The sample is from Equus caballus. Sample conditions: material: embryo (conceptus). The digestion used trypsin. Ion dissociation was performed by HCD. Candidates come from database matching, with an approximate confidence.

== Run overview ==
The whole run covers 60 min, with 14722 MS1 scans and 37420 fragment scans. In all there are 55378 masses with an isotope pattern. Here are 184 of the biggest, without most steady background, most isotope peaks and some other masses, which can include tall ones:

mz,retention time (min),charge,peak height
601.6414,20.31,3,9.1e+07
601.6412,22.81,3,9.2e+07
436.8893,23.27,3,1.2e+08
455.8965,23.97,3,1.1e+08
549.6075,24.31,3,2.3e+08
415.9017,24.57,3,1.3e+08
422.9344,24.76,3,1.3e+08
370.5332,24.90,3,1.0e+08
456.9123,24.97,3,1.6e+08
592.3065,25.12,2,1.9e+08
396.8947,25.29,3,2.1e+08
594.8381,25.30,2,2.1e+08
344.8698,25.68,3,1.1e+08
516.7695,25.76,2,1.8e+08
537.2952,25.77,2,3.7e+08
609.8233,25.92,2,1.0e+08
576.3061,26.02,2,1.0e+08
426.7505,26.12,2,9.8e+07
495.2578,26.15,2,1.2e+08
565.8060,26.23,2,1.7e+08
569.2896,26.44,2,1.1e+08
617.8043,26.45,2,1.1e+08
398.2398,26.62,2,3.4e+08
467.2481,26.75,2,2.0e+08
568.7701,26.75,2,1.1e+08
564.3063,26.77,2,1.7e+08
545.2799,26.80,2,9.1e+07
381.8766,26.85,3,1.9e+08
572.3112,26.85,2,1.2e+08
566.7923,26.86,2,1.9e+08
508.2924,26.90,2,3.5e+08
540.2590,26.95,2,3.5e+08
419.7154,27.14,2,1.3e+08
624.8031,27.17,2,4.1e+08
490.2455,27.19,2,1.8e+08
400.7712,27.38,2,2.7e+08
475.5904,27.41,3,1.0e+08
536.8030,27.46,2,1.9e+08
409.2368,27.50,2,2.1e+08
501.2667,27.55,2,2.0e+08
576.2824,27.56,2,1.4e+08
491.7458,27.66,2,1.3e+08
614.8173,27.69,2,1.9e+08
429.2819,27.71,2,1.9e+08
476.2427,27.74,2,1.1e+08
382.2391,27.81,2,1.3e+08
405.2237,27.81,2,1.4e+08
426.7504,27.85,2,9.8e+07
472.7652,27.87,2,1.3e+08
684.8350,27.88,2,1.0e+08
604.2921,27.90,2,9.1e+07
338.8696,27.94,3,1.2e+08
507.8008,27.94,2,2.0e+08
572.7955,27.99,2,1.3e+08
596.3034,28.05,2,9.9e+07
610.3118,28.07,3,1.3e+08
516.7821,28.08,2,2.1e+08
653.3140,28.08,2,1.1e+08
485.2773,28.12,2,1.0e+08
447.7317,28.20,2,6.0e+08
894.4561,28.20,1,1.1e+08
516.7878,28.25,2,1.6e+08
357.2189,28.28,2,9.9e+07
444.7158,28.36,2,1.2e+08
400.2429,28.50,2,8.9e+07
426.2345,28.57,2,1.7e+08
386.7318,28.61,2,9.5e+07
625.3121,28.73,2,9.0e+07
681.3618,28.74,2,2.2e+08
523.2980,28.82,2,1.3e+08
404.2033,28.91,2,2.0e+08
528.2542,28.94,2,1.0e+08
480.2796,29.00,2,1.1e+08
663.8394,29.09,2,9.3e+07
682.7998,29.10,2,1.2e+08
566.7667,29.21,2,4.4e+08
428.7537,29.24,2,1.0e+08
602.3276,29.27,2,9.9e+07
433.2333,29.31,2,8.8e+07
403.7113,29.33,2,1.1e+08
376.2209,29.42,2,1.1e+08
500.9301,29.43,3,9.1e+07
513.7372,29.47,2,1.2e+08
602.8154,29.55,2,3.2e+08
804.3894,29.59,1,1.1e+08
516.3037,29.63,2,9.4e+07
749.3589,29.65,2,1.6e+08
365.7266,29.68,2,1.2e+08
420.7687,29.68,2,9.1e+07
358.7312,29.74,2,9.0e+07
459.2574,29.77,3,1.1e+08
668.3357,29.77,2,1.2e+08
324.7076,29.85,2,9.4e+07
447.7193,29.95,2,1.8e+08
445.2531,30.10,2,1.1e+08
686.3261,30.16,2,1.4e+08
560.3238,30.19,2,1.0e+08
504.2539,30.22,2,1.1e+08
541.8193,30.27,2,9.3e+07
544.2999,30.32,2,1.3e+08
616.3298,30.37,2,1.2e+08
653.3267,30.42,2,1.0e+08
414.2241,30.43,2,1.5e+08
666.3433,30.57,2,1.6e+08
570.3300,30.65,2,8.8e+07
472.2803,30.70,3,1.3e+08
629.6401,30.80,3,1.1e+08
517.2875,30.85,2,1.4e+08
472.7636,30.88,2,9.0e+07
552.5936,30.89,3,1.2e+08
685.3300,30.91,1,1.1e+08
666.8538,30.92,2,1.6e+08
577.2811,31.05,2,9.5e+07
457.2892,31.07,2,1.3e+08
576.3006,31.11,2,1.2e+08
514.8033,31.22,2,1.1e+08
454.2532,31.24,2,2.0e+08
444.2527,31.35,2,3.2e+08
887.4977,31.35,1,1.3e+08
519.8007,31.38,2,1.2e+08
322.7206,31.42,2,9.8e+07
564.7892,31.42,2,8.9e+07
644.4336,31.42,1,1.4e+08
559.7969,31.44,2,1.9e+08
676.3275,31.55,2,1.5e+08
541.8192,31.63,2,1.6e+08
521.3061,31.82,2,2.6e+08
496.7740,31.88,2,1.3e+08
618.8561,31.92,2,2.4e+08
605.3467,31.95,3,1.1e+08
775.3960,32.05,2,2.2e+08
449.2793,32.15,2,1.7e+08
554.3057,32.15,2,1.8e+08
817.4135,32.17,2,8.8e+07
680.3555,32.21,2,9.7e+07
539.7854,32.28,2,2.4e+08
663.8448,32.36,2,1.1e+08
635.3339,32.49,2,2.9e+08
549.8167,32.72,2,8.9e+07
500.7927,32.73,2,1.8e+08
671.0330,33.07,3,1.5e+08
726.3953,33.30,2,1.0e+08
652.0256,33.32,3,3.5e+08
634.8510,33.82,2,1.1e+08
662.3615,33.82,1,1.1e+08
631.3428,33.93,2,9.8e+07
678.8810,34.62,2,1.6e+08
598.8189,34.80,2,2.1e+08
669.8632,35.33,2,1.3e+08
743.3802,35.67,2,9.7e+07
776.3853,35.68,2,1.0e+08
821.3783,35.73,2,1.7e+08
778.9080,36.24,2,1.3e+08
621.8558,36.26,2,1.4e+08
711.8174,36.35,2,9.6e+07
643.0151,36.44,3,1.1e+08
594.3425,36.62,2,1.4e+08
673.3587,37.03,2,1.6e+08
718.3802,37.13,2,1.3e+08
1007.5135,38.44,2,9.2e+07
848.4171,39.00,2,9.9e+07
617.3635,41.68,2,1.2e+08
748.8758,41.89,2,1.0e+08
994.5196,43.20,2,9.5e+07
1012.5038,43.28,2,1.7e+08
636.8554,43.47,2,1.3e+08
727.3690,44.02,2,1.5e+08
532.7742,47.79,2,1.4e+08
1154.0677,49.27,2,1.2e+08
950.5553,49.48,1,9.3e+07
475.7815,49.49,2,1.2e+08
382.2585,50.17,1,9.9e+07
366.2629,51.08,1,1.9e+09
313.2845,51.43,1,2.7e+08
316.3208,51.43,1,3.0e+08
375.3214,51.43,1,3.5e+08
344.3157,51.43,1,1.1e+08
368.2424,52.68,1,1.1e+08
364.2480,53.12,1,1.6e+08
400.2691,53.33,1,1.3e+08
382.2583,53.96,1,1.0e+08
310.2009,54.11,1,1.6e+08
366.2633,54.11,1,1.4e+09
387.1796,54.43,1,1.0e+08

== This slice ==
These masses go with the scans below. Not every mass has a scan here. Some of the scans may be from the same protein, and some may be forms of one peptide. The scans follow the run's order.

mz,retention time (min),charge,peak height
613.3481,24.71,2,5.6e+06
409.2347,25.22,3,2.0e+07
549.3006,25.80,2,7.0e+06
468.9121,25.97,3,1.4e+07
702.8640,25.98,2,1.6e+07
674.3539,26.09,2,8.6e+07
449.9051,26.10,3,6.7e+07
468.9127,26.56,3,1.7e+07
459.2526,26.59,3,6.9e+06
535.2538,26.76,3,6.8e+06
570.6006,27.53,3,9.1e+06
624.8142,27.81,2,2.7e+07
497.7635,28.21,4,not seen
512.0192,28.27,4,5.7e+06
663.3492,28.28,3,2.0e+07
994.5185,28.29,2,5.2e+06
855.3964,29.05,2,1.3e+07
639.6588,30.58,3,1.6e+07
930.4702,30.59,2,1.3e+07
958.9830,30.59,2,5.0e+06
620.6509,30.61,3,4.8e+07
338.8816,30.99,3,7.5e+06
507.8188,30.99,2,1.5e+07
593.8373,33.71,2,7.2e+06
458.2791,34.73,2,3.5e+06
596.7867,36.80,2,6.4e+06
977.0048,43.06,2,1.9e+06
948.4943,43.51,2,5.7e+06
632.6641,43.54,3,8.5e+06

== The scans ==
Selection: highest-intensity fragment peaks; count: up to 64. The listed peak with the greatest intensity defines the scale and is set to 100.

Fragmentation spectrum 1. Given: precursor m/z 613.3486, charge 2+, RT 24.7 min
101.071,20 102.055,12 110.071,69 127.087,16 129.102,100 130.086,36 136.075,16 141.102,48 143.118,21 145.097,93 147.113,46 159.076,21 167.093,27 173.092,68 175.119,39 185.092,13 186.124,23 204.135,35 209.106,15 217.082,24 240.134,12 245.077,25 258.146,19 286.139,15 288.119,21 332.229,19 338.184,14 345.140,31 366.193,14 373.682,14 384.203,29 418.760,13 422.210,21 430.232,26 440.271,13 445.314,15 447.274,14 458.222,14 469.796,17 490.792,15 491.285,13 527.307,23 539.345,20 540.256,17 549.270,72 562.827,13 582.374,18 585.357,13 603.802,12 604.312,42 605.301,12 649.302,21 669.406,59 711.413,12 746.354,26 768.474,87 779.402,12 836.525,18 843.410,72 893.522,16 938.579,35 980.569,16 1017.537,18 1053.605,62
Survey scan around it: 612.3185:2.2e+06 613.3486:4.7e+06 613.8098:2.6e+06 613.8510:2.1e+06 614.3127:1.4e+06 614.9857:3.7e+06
Candidate peptides:
1. TADGIVSHLK[+57.0215]K (75%)
Fragment ions: {"Imm-H": 110.071, "y1-H2O": 129.102, "y1-NH3": 130.086, "a2": 145.097, "y1": 147.113, "b2": 173.092, "internal DGI": 286.139, "b3": 288.119, "y2": 332.229, "internal SHL": 338.184, "b4": 345.140, "a5": 430.232, "y3": 445.314, "b5": 458.222, "y8 2+": 469.796, "y9 2+": 527.307, "y10 2+": 562.827, "y4": 582.374, "y5": 669.406, "y6": 768.474, "y8": 938.579, "y9": 1053.605}

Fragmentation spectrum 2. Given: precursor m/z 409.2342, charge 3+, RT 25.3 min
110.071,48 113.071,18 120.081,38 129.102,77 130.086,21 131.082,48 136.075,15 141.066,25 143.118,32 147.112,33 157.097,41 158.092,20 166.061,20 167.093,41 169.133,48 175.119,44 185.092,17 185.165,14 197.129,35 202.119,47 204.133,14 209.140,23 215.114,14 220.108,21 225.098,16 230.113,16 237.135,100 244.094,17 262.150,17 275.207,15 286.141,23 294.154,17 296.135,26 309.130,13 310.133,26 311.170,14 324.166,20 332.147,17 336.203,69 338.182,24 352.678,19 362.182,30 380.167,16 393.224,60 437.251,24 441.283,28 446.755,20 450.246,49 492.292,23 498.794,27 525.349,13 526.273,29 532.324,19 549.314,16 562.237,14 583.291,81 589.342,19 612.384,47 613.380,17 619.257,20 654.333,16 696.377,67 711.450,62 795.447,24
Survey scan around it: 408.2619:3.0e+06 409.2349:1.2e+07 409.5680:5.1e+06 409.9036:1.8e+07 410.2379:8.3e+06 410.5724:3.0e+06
Candidate peptides:
1. [+57.0215]-TADGIVSHLKK (60%)
Fragment ions: {"Imm-H": 110.071, "y1-H2O": 129.102, "y1-NH3": 130.086, "a1": 131.082, "y1": 147.112, "a2": 202.119, "b2": 230.113, "internal ADG": 244.094, "y2": 275.207, "internal DGI": 286.141, "internal VSH": 324.166, "internal SHL": 338.182, "internal IVSH": 437.251, "y8 2+": 441.283, "y9 2+": 498.794, "y4": 525.349, "y5": 612.384, "y6": 711.450}

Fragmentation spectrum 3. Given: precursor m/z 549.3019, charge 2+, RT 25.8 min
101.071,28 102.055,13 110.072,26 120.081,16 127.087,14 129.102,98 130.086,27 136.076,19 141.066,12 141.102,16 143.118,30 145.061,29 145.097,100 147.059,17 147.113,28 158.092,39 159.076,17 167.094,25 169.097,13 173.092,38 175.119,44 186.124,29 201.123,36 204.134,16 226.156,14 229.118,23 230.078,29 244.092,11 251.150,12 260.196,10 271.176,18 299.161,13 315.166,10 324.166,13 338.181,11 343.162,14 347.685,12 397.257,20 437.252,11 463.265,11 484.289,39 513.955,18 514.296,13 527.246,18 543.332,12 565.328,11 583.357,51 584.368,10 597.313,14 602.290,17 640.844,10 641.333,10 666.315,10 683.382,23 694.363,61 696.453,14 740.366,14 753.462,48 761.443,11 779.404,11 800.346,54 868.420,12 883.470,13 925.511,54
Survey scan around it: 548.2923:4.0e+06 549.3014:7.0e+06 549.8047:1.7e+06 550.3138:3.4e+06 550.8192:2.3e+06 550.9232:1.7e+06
Candidate peptides:
1. TAD[+57.0215]GIVSHLK (75%)
Fragment ions: {"Imm-H": 110.072, "y1-H2O": 129.102, "y1-NH3": 130.086, "a2": 145.097, "y1": 147.113, "b2": 173.092, "y2": 260.196, "internal VSH": 324.166, "internal SHL": 338.181, "internal D[+57.0215]GI": 343.162, "y3": 397.257, "internal IVSH": 437.252, "y4": 484.289, "y5": 583.357, "y7": 753.462, "y8": 925.511}

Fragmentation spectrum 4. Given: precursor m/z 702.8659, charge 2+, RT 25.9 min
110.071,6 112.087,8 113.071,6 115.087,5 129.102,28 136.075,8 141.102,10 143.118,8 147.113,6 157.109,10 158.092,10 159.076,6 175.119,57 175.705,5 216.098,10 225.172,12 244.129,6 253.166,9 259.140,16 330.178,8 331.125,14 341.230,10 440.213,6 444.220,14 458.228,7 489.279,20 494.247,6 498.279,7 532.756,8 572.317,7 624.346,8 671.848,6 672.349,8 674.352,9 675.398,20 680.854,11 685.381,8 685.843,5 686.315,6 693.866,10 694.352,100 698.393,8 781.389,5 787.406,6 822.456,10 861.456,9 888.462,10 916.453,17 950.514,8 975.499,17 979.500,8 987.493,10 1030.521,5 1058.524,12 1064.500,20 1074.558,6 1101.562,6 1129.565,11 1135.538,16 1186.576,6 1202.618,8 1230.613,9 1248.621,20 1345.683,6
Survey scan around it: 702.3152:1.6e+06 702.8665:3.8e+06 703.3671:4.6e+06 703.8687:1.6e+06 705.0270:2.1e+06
Candidate peptides:
1. RLAPE[+57.0215]YEAAATR (75%)
Fragment ions: {"Imm-R-NH3": 112.087, "Imm-Y": 136.075, "y1-H2O": 157.109, "y1-NH3": 158.092, "y1": 175.119, "internal AAT": 244.129, "b2-NH3": 253.166, "y2-NH3": 259.140, "y3-NH3": 330.178, "b3": 341.230, "y5": 489.279, "b8 2+": 494.247, "y9 2+": 532.756, "b5": 624.346, "precursor-H2O 2+": 693.866, "precursor-NH3 2+": 694.352, "y7": 781.389, "b6": 787.406, "a7": 888.462, "b7": 916.453, "b8": 987.493, "b9": 1058.524, "y9": 1064.500, "a10": 1101.562, "b10": 1129.565, "y10": 1135.538, "a11": 1202.618, "b11": 1230.613, "y11": 1248.621}

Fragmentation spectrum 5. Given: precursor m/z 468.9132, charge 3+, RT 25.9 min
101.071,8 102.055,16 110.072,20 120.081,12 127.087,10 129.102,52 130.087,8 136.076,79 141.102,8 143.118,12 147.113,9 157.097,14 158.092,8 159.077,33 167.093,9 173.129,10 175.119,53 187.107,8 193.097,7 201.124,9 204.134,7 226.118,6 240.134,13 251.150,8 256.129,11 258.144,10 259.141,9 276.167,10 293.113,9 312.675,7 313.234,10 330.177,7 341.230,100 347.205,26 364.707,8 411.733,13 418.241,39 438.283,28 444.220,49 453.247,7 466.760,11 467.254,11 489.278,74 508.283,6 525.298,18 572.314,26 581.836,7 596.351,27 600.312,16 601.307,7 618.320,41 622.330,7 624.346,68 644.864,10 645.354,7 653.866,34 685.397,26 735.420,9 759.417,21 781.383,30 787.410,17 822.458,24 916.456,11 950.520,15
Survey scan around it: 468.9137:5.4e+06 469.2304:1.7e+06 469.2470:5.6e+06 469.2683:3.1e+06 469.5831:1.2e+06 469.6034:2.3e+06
Candidate peptides:
1. RLAPE[+57.0215]YEAAATR (90%)
Fragment ions: {"Imm-E": 102.055, "b2-NH3 2+": 127.087, "Imm-Y": 136.076, "y1-NH3": 158.092, "y1": 175.119, "y2-NH3": 259.141, "y2": 276.167, "internal YE": 293.113, "b5 2+": 312.675, "a3": 313.234, "y3-NH3": 330.177, "b3": 341.230, "y3": 347.205, "y4": 418.241, "b4": 438.283, "y5": 489.278, "a5": 596.351, "y6-H2O": 600.312, "y6": 618.320, "b5": 624.346, "a6": 759.417, "y7": 781.383, "b6": 787.410, "b7": 916.456}

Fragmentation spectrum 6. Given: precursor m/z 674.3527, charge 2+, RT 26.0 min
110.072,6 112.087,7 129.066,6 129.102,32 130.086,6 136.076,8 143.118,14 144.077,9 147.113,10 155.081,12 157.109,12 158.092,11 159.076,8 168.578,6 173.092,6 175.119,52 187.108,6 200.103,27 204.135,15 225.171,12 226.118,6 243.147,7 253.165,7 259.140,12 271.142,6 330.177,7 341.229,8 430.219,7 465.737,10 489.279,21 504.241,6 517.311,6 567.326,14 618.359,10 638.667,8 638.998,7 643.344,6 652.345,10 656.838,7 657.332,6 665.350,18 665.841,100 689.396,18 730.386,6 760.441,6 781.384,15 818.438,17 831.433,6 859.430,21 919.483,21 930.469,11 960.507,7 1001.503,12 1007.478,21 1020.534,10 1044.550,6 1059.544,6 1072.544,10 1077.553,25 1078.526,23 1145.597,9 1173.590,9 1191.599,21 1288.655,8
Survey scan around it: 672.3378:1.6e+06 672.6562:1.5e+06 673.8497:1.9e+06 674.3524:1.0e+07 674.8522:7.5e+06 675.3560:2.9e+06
Relative to scan 5, this peptide measures about 57.03 Da lighter. The peaks in common include that scan's b3, y1, y5 and y7. Shifted by that mass: that scan's b5 to 567.326, b6 to 730.386, b7 to 859.430.
Candidate peptides:
1. RLAPEYEAAATR (99%)
Fragment ions: {"Imm-R-NH3": 112.087, "Imm-Y": 136.076, "internal AT-H2O": 155.081, "y1-H2O": 157.109, "y1-NH3": 158.092, "internal AT": 173.092, "y1": 175.119, "b2-NH3": 253.165, "y2-NH3": 259.140, "y3-NH3": 330.177, "b3": 341.229, "b7 2+": 430.219, "b8 2+": 465.737, "y5": 489.279, "y9 2+": 504.241, "b5": 567.326, "precursor-H2O 2+": 665.350, "precursor-NH3 2+": 665.841, "b6": 730.386, "y7": 781.384, "a7": 831.433, "b7": 859.430, "b8": 930.469, "b9": 1001.503, "y9": 1007.478, "a10": 1044.550, "b10": 1072.544, "y10": 1078.526, "a11": 1145.597, "b11": 1173.590, "y11": 1191.599}
Probably mixed in: AGAAGTTEATTQLR (2+), giving b2 129.066, b3 200.103, b4 271.142, y4 517.311, y5 618.359, y6 689.396, y7 818.438, y8 919.483, y9 1020.534, y10 1077.553

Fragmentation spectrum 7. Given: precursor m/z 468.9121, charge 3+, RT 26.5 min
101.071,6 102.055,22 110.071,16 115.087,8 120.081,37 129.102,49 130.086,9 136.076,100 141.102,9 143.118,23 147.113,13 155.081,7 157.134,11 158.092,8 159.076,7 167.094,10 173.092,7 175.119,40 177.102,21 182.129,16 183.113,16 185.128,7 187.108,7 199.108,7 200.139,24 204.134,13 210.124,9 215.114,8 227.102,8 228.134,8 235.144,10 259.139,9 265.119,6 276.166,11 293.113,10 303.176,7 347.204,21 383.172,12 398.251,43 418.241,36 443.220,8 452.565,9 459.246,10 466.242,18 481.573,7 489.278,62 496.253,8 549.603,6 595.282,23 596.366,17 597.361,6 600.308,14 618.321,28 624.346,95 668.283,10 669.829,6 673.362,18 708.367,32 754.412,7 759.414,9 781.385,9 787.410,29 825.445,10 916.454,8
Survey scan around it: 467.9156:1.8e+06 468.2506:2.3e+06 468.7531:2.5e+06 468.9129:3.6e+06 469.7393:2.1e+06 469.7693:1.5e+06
Same precursor as scan 5. A modification may sit on another residue here, which would move the fragments between the two sites. Shared peaks include that scan's b7, y1, y2, y3, y4, y5, y6 and y7.
Candidate peptides:
1. [+57.0215]-RLAPEYEAAATR (70%)
Fragment ions: {"Imm-E": 102.055, "Imm-Y": 136.076, "internal AT-H2O": 155.081, "internal LA-CO": 157.134, "y1-NH3": 158.092, "internal AT": 173.092, "y1": 175.119, "internal LA": 185.128, "internal PE-CO": 199.108, "internal PE": 227.102, "y2-NH3": 259.139, "internal EY-CO": 265.119, "y2": 276.166, "internal EY": 293.113, "y3": 347.204, "b3": 398.251, "y4": 418.241, "y5": 489.278, "y6-H2O": 600.308, "y6": 618.321, "b5": 624.346, "a6": 759.414, "y7": 781.385, "b6": 787.410, "b7": 916.454}

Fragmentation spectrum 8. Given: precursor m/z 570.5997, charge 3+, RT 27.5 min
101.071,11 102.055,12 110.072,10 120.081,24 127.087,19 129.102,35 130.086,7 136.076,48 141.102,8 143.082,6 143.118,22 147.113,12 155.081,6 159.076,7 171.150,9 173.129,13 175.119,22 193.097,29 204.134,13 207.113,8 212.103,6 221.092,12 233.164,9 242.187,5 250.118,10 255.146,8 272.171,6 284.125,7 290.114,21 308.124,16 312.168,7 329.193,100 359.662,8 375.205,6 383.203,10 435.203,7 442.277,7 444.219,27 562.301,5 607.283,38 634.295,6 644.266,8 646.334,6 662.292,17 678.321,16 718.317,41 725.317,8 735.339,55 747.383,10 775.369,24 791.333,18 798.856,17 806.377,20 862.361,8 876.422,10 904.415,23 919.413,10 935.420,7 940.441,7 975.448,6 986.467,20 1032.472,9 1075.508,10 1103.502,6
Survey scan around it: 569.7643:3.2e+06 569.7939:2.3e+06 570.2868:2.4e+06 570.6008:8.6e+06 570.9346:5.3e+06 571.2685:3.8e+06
Candidate peptides:
1. IFRD[+57.0215]GEEAGAYDGPR (60%)
2. IFRDGE[+57.0215]EAGAYDGPR (10%)
Fragment ions (best match): {"Imm-E": 102.055, "Imm-F": 120.081, "internal GP-CO": 127.087, "Imm-Y": 136.076, "internal GP": 155.081, "y1": 175.119, "a2": 233.164, "y2-NH3": 255.146, "y2": 272.171, "y3-NH3": 312.168, "y3": 329.193, "y7-NH3 2+": 359.662, "y4": 444.219, "y5": 607.283, "b5": 646.334, "y6": 678.321, "y7-NH3": 718.317, "y13 2+": 725.317, "y7": 735.339, "a6": 747.383, "b6": 775.369, "y14 2+": 798.856, "y8": 806.377, "a7": 876.422, "b7": 904.415, "y9": 935.420, "b8": 975.448, "b9": 1032.472, "a10": 1075.508, "b10": 1103.502}

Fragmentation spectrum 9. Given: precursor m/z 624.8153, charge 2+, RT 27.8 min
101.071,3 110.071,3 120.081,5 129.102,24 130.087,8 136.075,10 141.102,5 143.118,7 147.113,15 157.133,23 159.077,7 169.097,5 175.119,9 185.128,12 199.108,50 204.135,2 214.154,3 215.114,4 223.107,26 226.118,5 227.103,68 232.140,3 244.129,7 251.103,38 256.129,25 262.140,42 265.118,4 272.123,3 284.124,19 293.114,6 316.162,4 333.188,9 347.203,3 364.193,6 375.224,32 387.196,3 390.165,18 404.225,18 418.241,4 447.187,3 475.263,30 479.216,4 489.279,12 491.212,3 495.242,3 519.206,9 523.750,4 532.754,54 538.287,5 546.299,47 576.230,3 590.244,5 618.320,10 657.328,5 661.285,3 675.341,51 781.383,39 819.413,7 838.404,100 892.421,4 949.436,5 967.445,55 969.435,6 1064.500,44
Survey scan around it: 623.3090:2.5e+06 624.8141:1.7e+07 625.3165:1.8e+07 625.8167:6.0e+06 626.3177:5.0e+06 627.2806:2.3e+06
Candidate peptides: not identified

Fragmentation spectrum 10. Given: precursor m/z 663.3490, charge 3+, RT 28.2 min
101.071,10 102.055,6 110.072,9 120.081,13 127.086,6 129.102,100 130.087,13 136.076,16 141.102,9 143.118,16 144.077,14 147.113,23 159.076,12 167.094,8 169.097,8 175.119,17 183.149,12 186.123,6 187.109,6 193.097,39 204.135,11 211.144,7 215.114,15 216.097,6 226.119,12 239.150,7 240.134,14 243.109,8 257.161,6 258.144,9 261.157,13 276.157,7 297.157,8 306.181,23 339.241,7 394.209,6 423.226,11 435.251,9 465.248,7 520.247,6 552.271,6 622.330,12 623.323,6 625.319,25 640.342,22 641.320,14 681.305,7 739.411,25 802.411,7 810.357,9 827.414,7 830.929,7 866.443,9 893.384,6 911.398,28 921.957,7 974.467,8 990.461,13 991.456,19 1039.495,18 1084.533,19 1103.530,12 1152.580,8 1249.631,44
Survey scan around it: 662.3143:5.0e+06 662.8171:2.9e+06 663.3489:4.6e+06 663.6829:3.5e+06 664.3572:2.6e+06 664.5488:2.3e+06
Candidate peptides:
1. KQAGPASVPLKTEEEFEK (99%)
Fragment ions: {"Imm-Q": 101.071, "Imm-E": 102.055, "b2-H2O 2+": 120.081, "y1-H2O": 129.102, "y1-NH3": 130.087, "internal PA-CO": 141.102, "y1": 147.113, "internal AS": 159.076, "internal PA": 169.097, "internal PL-CO": 183.149, "internal SV": 187.109, "internal PL": 211.144, "internal AGP": 226.119, "b2-H2O": 239.150, "b2-NH3": 240.134, "b2": 257.161, "y2-H2O": 258.144, "y2": 276.157, "internal AGPA": 297.157, "internal PLK": 339.241, "y3": 423.226, "b5-NH3": 465.248, "y8 2+": 520.247, "y4": 552.271, "b7-H2O": 622.330, "y10 2+": 625.319, "b7": 640.342, "y5": 681.305, "b8": 739.411, "y14 2+": 802.411, "y6": 810.357, "y15 2+": 830.929, "y16 2+": 866.443, "y7-H2O": 893.384, "y7": 911.398, "y17-NH3 2+": 921.957, "y8": 1039.495, "y9": 1152.580, "y10": 1249.631}

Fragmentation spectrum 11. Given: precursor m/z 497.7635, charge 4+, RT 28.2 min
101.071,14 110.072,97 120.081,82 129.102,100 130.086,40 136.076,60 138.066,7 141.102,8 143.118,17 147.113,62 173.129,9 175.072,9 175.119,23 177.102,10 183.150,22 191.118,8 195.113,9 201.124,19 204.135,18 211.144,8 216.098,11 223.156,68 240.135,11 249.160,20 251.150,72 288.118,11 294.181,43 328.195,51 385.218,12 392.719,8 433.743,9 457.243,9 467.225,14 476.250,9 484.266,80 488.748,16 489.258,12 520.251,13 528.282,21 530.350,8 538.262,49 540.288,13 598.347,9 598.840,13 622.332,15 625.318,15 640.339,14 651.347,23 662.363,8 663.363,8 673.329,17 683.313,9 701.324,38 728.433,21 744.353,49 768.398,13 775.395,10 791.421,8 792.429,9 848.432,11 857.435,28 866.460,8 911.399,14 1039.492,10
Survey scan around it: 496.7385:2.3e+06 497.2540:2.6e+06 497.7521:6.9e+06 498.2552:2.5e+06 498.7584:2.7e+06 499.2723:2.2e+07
Same neutral mass as scan 10, at another charge and at about the same time. Shared peaks include that scan's b7, y1, y7, y8, y8 2+ and y10 2+.
Candidate peptides:
1. KQAGPASVPLKTEEEFEK (90%)
Fragment ions: {"Imm-Q": 101.071, "b2-H2O 2+": 120.081, "y1-H2O": 129.102, "y1-NH3": 130.086, "y1": 147.113, "b2-NH3": 240.135, "b3": 328.195, "b4": 385.218, "y8 2+": 520.251, "b7-H2O": 622.332, "y10 2+": 625.318, "b7": 640.339, "b16-NH3 2+": 848.432, "y16-H2O 2+": 857.435, "y7": 911.399, "y8": 1039.492}
Probably mixed in: HLTDAYFK (2+), giving b2 251.150, y2 294.181, y3 457.243, b4 467.225, y4 528.282, b5 538.262, b6 701.324, y6 744.353

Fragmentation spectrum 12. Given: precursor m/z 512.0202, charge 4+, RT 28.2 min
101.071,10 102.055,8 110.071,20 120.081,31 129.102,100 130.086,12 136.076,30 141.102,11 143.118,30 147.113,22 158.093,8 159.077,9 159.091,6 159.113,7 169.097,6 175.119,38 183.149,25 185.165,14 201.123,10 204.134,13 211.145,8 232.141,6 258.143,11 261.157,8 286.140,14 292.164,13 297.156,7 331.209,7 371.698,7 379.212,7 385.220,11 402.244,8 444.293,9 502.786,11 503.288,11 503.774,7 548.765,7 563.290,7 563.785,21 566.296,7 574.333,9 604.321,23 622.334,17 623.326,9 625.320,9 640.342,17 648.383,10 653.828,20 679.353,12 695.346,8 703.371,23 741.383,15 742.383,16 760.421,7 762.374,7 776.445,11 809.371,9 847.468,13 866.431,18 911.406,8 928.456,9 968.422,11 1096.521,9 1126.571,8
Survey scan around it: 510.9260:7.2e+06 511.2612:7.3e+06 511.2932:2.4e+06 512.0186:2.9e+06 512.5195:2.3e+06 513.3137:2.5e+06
Candidate peptides:
1. KQAGPASVPLKTE[+57.0215]EEFEK (10%)
2. KQAGPASVPLKTEE[+57.0215]EFEK (10%)
3. KQAGPASVPLKTEEE[+57.0215]FEK (10%)
Fragment ions (best match): {"Imm-Q": 101.071, "Imm-E": 102.055, "b2-H2O 2+": 120.081, "y1-H2O": 129.102, "y1-NH3": 130.086, "y1": 147.113, "y2-H2O": 258.143, "internal AGPA": 297.156, "b4": 385.220, "y8 2+": 548.765, "b7-H2O": 622.334, "b7-NH3": 623.326, "b7": 640.342, "y10 2+": 653.828, "y11 2+": 703.371, "y7": 968.422, "y8": 1096.521}

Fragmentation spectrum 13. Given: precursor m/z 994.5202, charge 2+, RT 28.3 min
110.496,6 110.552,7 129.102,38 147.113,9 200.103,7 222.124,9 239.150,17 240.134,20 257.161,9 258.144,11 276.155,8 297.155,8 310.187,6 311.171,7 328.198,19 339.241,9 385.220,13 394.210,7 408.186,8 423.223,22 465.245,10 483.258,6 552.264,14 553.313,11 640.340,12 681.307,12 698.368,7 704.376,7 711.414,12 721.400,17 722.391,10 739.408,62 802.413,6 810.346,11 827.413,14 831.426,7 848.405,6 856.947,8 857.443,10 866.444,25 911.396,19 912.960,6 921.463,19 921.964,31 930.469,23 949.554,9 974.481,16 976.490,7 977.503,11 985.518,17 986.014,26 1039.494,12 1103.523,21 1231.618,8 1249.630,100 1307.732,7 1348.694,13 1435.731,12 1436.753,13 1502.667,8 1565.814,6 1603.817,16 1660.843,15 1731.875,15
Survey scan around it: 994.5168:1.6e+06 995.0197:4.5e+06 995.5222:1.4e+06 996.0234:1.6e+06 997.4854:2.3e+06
The same neutral mass as scan 10, at another charge and at about the same time. Shared peaks include that scan's y4, y5, y6, y7, y8, y10, y14 2+ and y16 2+.
Candidate peptides:
1. KQAGPASVPLKTEEEFEK (99%)
Fragment ions: {"y1-H2O": 129.102, "y1": 147.113, "internal QA": 200.103, "b2-H2O": 239.150, "b2-NH3": 240.134, "b2": 257.161, "y2-H2O": 258.144, "y2": 276.155, "internal AGPA": 297.155, "b3-H2O": 310.187, "b3-NH3": 311.171, "b3": 328.198, "internal PLK": 339.241, "b4": 385.220, "y3": 423.223, "b5-NH3": 465.245, "y4": 552.264, "b6": 553.313, "b7": 640.340, "y5": 681.307, "internal PLKTEE": 698.368, "a8": 711.414, "b8-H2O": 721.400, "b8": 739.408, "y14 2+": 802.413, "y6": 810.346, "b16 2+": 856.947, "y16-H2O 2+": 857.443, "y16 2+": 866.444, "y7": 911.396, "b17-NH3 2+": 912.960, "b17 2+": 921.463, "y17-NH3 2+": 921.964, "y17 2+": 930.469, "b10": 949.554, "precursor-H2O 2+": 985.518, "precursor-NH3 2+": 986.014, "y8": 1039.494, "y10-H2O": 1231.618, "y10": 1249.630, "b13": 1307.732, "y11": 1348.694, "y12": 1435.731, "b15": 1565.814, "y14": 1603.817, "y15": 1660.843, "y16": 1731.875}

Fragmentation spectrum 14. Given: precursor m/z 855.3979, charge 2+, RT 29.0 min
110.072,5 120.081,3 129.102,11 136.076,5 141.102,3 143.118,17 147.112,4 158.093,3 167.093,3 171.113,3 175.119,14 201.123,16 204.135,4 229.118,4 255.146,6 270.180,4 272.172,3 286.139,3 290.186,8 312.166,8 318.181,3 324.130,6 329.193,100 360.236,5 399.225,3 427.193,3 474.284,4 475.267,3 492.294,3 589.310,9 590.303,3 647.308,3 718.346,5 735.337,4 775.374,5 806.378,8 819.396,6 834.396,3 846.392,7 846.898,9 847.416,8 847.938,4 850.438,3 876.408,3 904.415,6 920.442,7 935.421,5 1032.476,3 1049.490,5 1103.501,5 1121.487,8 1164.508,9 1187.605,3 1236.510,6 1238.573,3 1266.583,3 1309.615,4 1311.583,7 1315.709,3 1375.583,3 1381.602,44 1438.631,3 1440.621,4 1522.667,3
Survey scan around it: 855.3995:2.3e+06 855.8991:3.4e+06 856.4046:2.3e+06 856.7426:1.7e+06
Candidate peptides:
1. [+57.0215]-IFRDGEEAGAYDGPR (80%)
Fragment ions: {"Imm-F": 120.081, "Imm-Y": 136.076, "a1": 143.118, "y1-NH3": 158.093, "b1": 171.113, "y1": 175.119, "y2-NH3": 255.146, "y2": 272.172, "a2": 290.186, "y3-NH3": 312.166, "b2": 318.181, "y3": 329.193, "y4-NH3": 427.193, "b3": 474.284, "b4": 589.310, "y7": 735.337, "b6": 775.374, "y8": 806.378, "precursor-H2O 2+": 846.392, "precursor-H2O 2+ isotope": 846.898, "b7": 904.415, "y9": 935.421, "b9": 1032.476, "y11": 1121.487, "y12": 1236.510, "a11": 1238.573, "b11": 1266.583, "y13-NH3": 1375.583, "b12": 1381.602, "b13": 1438.631, "y14-NH3": 1522.667}

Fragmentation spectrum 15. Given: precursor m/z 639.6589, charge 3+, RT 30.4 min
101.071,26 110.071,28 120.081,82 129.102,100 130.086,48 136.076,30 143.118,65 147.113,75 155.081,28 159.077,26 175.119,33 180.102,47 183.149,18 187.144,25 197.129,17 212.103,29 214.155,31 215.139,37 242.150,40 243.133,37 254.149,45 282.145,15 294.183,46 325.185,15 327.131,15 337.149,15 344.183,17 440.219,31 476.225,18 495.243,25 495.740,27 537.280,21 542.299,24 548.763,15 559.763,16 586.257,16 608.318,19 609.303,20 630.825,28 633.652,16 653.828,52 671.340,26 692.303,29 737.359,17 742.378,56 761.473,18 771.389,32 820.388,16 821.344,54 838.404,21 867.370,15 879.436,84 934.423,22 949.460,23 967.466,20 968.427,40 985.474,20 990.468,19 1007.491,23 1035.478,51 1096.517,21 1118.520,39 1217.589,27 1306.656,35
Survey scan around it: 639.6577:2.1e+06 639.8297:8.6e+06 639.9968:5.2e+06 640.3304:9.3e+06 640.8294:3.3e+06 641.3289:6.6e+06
Candidate peptides:
1. QAGPASVPLKTE[+57.0215]EEFEK (10%)
2. QAGPASVPLKTEEE[+57.0215]FEK (10%)
3. QAGPASVPLKTEE[+57.0215]EFEK (10%)
4. QAGPASVPLKTEEEFE[+57.0215]K (10%)
Fragment ions (best match): {"a1": 101.071, "Imm-F": 120.081, "y1-H2O": 129.102, "y1-NH3": 130.086, "y1": 147.113, "b4-NH3": 337.149, "y8 2+": 548.763, "precursor-H2O 3+": 633.652, "y10 2+": 653.828, "y6": 867.370, "y7": 968.427, "y8": 1096.517, "y10": 1306.656}

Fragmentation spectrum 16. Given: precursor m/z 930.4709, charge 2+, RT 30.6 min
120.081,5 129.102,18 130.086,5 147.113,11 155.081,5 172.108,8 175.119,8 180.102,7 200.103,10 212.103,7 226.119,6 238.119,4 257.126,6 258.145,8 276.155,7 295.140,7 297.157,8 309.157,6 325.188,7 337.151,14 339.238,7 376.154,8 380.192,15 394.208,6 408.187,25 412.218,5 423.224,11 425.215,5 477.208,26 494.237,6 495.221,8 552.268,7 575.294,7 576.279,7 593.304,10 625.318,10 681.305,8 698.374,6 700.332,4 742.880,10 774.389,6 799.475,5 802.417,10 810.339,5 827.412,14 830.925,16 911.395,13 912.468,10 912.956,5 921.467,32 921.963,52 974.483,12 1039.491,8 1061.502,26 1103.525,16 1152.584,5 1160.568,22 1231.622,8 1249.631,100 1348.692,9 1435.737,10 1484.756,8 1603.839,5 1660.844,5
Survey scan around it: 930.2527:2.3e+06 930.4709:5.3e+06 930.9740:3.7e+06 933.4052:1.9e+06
Relative to scan 11, the neutral mass is about 128.10 Da lighter. The peaks in common include scan 11's y1, y7, y8 and y10 2+. Moved by the same mass: scan 11's b3 to 200.103 (b2 here), b4 to 257.126 (b3 here).
Candidate peptides:
1. QAGPASVPLKTEEEFEK (99%)
Fragment ions: {"Imm-F": 120.081, "y1-H2O": 129.102, "y1-NH3": 130.086, "y1": 147.113, "internal GP": 155.081, "a2": 172.108, "b2": 200.103, "internal AGP": 226.119, "b3": 257.126, "y2-H2O": 258.145, "y2": 276.155, "internal AGPA": 297.157, "b4-NH3": 337.151, "internal PLK": 339.238, "b5-NH3": 408.187, "y3": 423.224, "b5": 425.215, "b6-H2O": 494.237, "b6-NH3": 495.221, "y4": 552.268, "b7-H2O": 593.304, "y10 2+": 625.318, "y5": 681.305, "internal PLKTEE": 698.374, "y14 2+": 802.417, "y6": 810.339, "y15 2+": 830.925, "y7": 911.395, "precursor-H2O 2+": 921.467, "precursor-NH3 2+": 921.963, "y8": 1039.491, "y9": 1152.584, "y10-H2O": 1231.622, "y10": 1249.631, "y11": 1348.692, "y12": 1435.737, "y14": 1603.839, "y15": 1660.844}

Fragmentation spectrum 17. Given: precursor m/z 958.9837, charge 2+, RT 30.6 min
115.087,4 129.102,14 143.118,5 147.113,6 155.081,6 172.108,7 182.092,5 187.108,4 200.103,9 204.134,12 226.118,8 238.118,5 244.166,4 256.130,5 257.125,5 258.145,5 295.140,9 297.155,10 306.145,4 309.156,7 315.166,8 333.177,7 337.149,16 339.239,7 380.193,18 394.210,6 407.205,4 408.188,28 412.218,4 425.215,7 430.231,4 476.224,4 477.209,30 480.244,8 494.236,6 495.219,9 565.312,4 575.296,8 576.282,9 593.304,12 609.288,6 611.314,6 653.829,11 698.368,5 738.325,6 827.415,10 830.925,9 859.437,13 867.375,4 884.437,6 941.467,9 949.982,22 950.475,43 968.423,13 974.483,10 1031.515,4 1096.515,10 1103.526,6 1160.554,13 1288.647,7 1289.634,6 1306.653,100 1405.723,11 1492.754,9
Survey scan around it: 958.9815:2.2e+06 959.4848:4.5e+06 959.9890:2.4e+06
Against scan 16, the neutral mass is about 57.03 Da heavier. Recurring here: that scan's b2, b3, b5 and y1. Shifted by that mass: scan 16's y2 to 333.177, y3 to 480.244, y4 to 609.288, y5 to 738.325, y6 to 867.375.
Candidate peptides:
1. QAGPASVPLKTEEEFE[+57.0215]K (70%)
Fragment ions: {"y1-H2O": 129.102, "y1": 147.113, "internal GP": 155.081, "a2": 172.108, "b2-H2O": 182.092, "internal SV": 187.108, "b2": 200.103, "internal AGP": 226.118, "internal PAS-H2O": 238.118, "internal PAS": 256.130, "b3": 257.125, "internal ASV": 258.145, "internal AGPA": 297.155, "y2-H2O": 315.166, "y2": 333.177, "b4-NH3": 337.149, "internal PLK": 339.239, "b5-H2O": 407.205, "b5-NH3": 408.188, "b5": 425.215, "y3": 480.244, "b6-H2O": 494.236, "b6-NH3": 495.219, "b7-H2O": 593.304, "y4": 609.288, "b7": 611.314, "y10 2+": 653.829, "internal PLKTEE": 698.368, "y5": 738.325, "y14 2+": 830.925, "y15 2+": 859.437, "y6": 867.375, "precursor-H2O 2+": 949.982, "precursor-NH3 2+": 950.475, "y7": 968.423, "y8": 1096.515, "y10-H2O": 1288.647, "y10-NH3": 1289.634, "y10": 1306.653, "y11": 1405.723, "y12": 1492.754}

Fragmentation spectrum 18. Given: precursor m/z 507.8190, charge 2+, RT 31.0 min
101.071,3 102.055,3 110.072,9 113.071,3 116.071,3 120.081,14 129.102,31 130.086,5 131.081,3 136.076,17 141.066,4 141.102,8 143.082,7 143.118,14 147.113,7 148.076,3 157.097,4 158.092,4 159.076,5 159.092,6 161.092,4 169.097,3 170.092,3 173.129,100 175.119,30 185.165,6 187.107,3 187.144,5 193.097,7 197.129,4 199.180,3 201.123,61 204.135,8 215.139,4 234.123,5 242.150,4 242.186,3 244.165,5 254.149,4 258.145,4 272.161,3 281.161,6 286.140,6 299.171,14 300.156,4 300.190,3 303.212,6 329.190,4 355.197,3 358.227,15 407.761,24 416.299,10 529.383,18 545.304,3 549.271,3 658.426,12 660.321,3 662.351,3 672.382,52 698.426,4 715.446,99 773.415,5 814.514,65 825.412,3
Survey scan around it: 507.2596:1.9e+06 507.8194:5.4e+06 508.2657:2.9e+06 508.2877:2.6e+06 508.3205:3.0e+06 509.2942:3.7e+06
Candidate peptides:
1. SLVGEIIKR (99%)
Fragment ions: {"Imm-E": 102.055, "internal VG-CO": 129.102, "internal VG": 157.097, "y1-NH3": 158.092, "a2": 173.129, "y1": 175.119, "b2": 201.123, "internal IK": 242.186, "internal VGE": 286.140, "internal GEI": 300.156, "b3": 300.190, "y2": 303.212, "y6 2+": 358.227, "y7 2+": 407.761, "y3": 416.299, "y4": 529.383, "y5": 658.426, "y6-NH3": 698.426, "y6": 715.446, "y7": 814.514}

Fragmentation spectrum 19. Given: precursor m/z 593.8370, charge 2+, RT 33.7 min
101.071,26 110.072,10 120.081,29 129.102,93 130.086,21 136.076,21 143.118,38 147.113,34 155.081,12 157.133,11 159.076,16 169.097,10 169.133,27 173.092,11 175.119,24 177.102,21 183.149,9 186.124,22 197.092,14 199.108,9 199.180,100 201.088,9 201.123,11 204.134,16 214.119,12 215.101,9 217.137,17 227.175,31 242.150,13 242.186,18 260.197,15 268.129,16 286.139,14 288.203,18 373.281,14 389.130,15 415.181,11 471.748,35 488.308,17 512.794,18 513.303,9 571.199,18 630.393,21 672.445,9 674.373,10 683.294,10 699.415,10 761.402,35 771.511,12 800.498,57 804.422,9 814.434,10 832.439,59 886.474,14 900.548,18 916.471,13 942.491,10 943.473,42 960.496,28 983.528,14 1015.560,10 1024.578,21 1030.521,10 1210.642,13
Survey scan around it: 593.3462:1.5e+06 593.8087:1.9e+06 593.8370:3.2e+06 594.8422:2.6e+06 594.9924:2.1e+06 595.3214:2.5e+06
Candidate peptides:
1. LLQASE[+57.0215]DLLK (70%)
Fragment ions: {"Imm-Q": 101.071, "y1-H2O": 129.102, "y1-NH3": 130.086, "y1": 147.113, "a2": 199.180, "b2": 227.175, "y2-H2O": 242.186, "y2": 260.197, "y3": 373.281, "internal SE[+57.0215]D": 389.130, "internal E[+57.0215]DL": 415.181, "y8-H2O 2+": 471.748, "y4": 488.308, "b5": 513.303, "y5": 674.373, "y6": 761.402, "y7-H2O": 814.434, "y7": 832.439, "y8-H2O": 942.491, "y8-NH3": 943.473, "y8": 960.496}

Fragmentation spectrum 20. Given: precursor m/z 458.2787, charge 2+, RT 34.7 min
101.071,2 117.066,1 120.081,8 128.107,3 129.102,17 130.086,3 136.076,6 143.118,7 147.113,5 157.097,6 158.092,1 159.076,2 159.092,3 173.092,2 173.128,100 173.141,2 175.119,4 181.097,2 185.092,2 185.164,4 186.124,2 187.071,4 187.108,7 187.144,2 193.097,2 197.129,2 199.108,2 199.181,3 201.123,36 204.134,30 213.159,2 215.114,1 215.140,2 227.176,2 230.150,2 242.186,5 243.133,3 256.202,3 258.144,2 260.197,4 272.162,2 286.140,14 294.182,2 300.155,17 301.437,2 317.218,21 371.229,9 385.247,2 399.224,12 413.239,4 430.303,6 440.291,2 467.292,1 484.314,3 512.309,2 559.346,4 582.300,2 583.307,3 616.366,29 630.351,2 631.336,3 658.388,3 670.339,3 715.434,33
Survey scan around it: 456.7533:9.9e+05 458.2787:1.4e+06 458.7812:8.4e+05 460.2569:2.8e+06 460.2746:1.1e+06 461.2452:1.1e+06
Candidate peptides:
1. SLVGEIIK[+57.0215] (35%)
2. SLVGE[+57.0215]IIK (20%)
Fragment ions (best match): {"internal VG-CO": 129.102, "internal VG": 157.097, "internal GE-CO": 159.076, "a2": 173.128, "internal LV-CO": 185.164, "y1-H2O": 186.124, "internal GE": 187.071, "y1-NH3": 187.108, "internal II-CO": 199.181, "b2": 201.123, "y1": 204.134, "internal LV": 213.159, "internal EI-CO": 215.140, "internal II": 227.176, "internal EI": 243.133, "internal VGE": 286.140, "internal GEI": 300.155, "y2": 317.218, "internal LVGE": 399.224, "internal GEII": 413.239, "y3": 430.303, "y4": 559.346, "y5": 616.366, "y6": 715.434}

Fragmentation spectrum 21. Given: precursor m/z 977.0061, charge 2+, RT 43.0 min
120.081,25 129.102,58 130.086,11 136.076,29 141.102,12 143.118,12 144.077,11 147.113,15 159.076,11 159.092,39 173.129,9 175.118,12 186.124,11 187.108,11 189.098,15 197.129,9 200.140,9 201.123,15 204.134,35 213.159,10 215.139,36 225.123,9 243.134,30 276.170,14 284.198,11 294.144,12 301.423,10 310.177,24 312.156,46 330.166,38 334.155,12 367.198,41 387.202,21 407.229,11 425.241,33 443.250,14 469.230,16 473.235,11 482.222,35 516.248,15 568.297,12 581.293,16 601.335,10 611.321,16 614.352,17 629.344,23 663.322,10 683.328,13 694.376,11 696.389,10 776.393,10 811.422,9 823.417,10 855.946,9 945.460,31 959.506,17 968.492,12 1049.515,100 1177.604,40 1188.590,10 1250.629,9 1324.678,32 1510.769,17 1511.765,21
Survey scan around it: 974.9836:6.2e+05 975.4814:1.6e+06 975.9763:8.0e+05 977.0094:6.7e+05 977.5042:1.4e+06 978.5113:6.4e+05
Candidate peptides:
1. EISLWFKPEELVD[+57.0215]YK (50%)
2. EISLWFKPEELVDYK[+57.0215] (15%)
Fragment ions (best match): {"Imm-F": 120.081, "y1-H2O": 129.102, "y1-NH3": 130.086, "Imm-Y": 136.076, "y1": 147.113, "Imm-W": 159.092, "internal IS-CO": 173.129, "internal IS": 201.123, "internal LV": 213.159, "a2": 215.139, "b2-H2O": 225.123, "b2": 243.134, "internal FK": 276.170, "y2": 310.177, "b3-H2O": 312.156, "b3": 330.166, "internal WF": 334.155, "internal SLW": 387.202, "b4-H2O": 425.241, "b4": 443.250, "internal PEEL": 469.230, "y3": 482.222, "internal PEELV": 568.297, "y4": 581.293, "b5-H2O": 611.321, "y5": 694.376, "b6": 776.393, "y6": 823.417, "y13 2+": 855.946, "precursor-NH3 2+": 968.492, "y8": 1049.515, "y9": 1177.604, "y10": 1324.678, "y11": 1510.769, "y11 isotope": 1511.765}

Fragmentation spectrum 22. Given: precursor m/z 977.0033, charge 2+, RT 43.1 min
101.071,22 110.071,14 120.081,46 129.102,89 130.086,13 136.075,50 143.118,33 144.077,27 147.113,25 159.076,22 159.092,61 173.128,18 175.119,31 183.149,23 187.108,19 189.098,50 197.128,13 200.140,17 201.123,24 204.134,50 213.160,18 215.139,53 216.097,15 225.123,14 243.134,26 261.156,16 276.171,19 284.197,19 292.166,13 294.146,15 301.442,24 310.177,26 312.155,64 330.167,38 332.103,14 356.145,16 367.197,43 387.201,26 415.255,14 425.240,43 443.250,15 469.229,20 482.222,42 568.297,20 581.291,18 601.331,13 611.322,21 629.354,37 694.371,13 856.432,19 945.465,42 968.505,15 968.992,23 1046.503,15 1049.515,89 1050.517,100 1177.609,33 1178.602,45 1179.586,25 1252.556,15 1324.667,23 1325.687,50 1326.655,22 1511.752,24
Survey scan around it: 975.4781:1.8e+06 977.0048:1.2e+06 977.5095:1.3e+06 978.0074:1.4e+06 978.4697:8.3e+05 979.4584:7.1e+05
Candidate peptides:
1. EISLWFKPEELVD[+57.0215]YK (75%)
Fragment ions: {"Imm-F": 120.081, "y1-H2O": 129.102, "y1-NH3": 130.086, "Imm-Y": 136.075, "y1": 147.113, "Imm-W": 159.092, "a2": 215.139, "b2-H2O": 225.123, "b2": 243.134, "y2-H2O": 292.166, "y2": 310.177, "b3-H2O": 312.155, "b3": 330.167, "internal PEE": 356.145, "internal SLW": 387.201, "a4": 415.255, "b4-H2O": 425.240, "b4": 443.250, "internal PEEL": 469.229, "y3": 482.222, "internal PEELV": 568.297, "y4": 581.291, "b5-H2O": 611.322, "y5": 694.371, "precursor-NH3 2+": 968.505, "y8": 1049.515, "y8 isotope": 1050.517, "y9": 1177.609, "y9 isotope": 1178.602, "y10": 1324.667}

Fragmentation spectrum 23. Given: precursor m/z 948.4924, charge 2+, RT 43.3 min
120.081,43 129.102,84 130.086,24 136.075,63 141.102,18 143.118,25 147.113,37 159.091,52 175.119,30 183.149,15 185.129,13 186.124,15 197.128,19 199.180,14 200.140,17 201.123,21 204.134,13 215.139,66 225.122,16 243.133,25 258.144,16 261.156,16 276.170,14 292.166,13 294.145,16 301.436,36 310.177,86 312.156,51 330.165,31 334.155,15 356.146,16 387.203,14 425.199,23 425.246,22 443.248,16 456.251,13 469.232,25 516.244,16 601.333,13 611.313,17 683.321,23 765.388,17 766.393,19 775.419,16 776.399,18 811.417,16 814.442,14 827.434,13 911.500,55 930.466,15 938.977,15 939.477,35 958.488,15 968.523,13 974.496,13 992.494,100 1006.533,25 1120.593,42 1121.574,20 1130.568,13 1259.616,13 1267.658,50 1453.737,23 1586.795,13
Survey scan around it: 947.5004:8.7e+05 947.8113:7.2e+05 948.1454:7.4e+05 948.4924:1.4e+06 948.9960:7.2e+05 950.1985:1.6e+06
Candidate peptides:
1. EISLWFKPEELVDYK (99%)
Fragment ions: {"Imm-F": 120.081, "y1-H2O": 129.102, "y1-NH3": 130.086, "Imm-Y": 136.075, "y1": 147.113, "Imm-W": 159.091, "internal IS": 201.123, "a2": 215.139, "b2-H2O": 225.122, "b2": 243.133, "internal FK": 276.170, "y2-H2O": 292.166, "y2": 310.177, "b3-H2O": 312.156, "b3": 330.165, "internal WF": 334.155, "internal PEE": 356.146, "internal SLW": 387.203, "y3": 425.199, "b4-H2O": 425.246, "b4": 443.248, "internal PEEL": 469.232, "b5-H2O": 611.313, "internal PEELVD": 683.321, "y6": 766.393, "b6": 776.399, "y13 2+": 827.434, "precursor-H2O 2+": 939.477, "y8-H2O": 974.496, "y8": 992.494, "y9": 1120.593, "b9": 1130.568, "b10": 1259.616, "y10": 1267.658, "y11": 1453.737, "b13": 1586.795}

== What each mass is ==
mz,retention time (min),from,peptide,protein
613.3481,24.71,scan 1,TADGIVSHLK[+57.0215]K (uncertain),"PDIA3, if the peptide is right"
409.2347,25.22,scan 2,[+57.0215]-TADGIVSHLKK (uncertain),"PDIA3, if the peptide is right"
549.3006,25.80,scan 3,TAD[+57.0215]GIVSHLK (uncertain),"PDIA3, if the peptide is right"
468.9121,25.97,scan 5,RLAPE[+57.0215]YEAAATR,PDIA3
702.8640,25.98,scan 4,RLAPE[+57.0215]YEAAATR (uncertain),"PDIA3, if the peptide is right"
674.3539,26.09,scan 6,RLAPEYEAAATR,PDIA3
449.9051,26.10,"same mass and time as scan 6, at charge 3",RLAPEYEAAATR,PDIA3
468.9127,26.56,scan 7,[+57.0215]-RLAPEYEAAATR (uncertain),"PDIA3, if the peptide is right"
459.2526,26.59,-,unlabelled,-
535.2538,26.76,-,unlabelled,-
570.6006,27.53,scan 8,IFRD[+57.0215]GEEAGAYDGPR (uncertain),"PDIA3, if the peptide is right"
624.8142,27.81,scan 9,unlabelled,-
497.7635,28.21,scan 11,KQAGPASVPLKTEEEFEK,PDIA3
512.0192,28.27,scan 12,KQAGPASVPLKTE[+57.0215]EEFEK (only a guess),"PDIA3, if the peptide is right"
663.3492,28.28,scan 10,KQAGPASVPLKTEEEFEK,PDIA3
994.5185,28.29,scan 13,KQAGPASVPLKTEEEFEK,PDIA3
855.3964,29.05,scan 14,[+57.0215]-IFRDGEEAGAYDGPR (uncertain),"PDIA3, if the peptide is right"
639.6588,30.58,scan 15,QAGPASVPLKTE[+57.0215]EEFEK (only a guess),"PDIA3, if the peptide is right"
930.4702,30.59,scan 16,QAGPASVPLKTEEEFEK,PDIA3
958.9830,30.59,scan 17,QAGPASVPLKTEEEFE[+57.0215]K (uncertain),"PDIA3, if the peptide is right"
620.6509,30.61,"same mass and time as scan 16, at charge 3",QAGPASVPLKTEEEFEK,PDIA3
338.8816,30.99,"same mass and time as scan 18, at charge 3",SLVGEIIKR,NME2
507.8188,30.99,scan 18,SLVGEIIKR,NME2
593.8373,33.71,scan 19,LLQASE[+57.0215]DLLK (uncertain),"NME2, if the peptide is right"
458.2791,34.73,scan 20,SLVGEIIK[+57.0215] (only a guess),"NME2, if the peptide is right"
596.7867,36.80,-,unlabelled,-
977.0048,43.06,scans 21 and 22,EISLWFKPEELVD[+57.0215]YK (uncertain),"NME2, if the peptide is right"
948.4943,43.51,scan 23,EISLWFKPEELVDYK,NME2
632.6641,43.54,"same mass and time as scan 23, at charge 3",EISLWFKPEELVDYK,NME2

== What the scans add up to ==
- Scans 5, 6, 10, 11, 13 and 16: 3 peptides of Protein disulfide-isomerase (PDIA3, A0A9L0SBW6). These scans cover residues 62-73 and 130-147 of its 512 residues. Scans 1, 2, 3, 4, 7, 8, 12, 14, 15 and 17 may belong here too.
- Scans 18 and 23: 2 peptides of Nucleoside diphosphate kinase (NME2, A0A9L0SKQ6). These scans cover residues 282-290 and 392-406 of its 415 residues. Scans 19, 20, 21 and 22 may belong here too.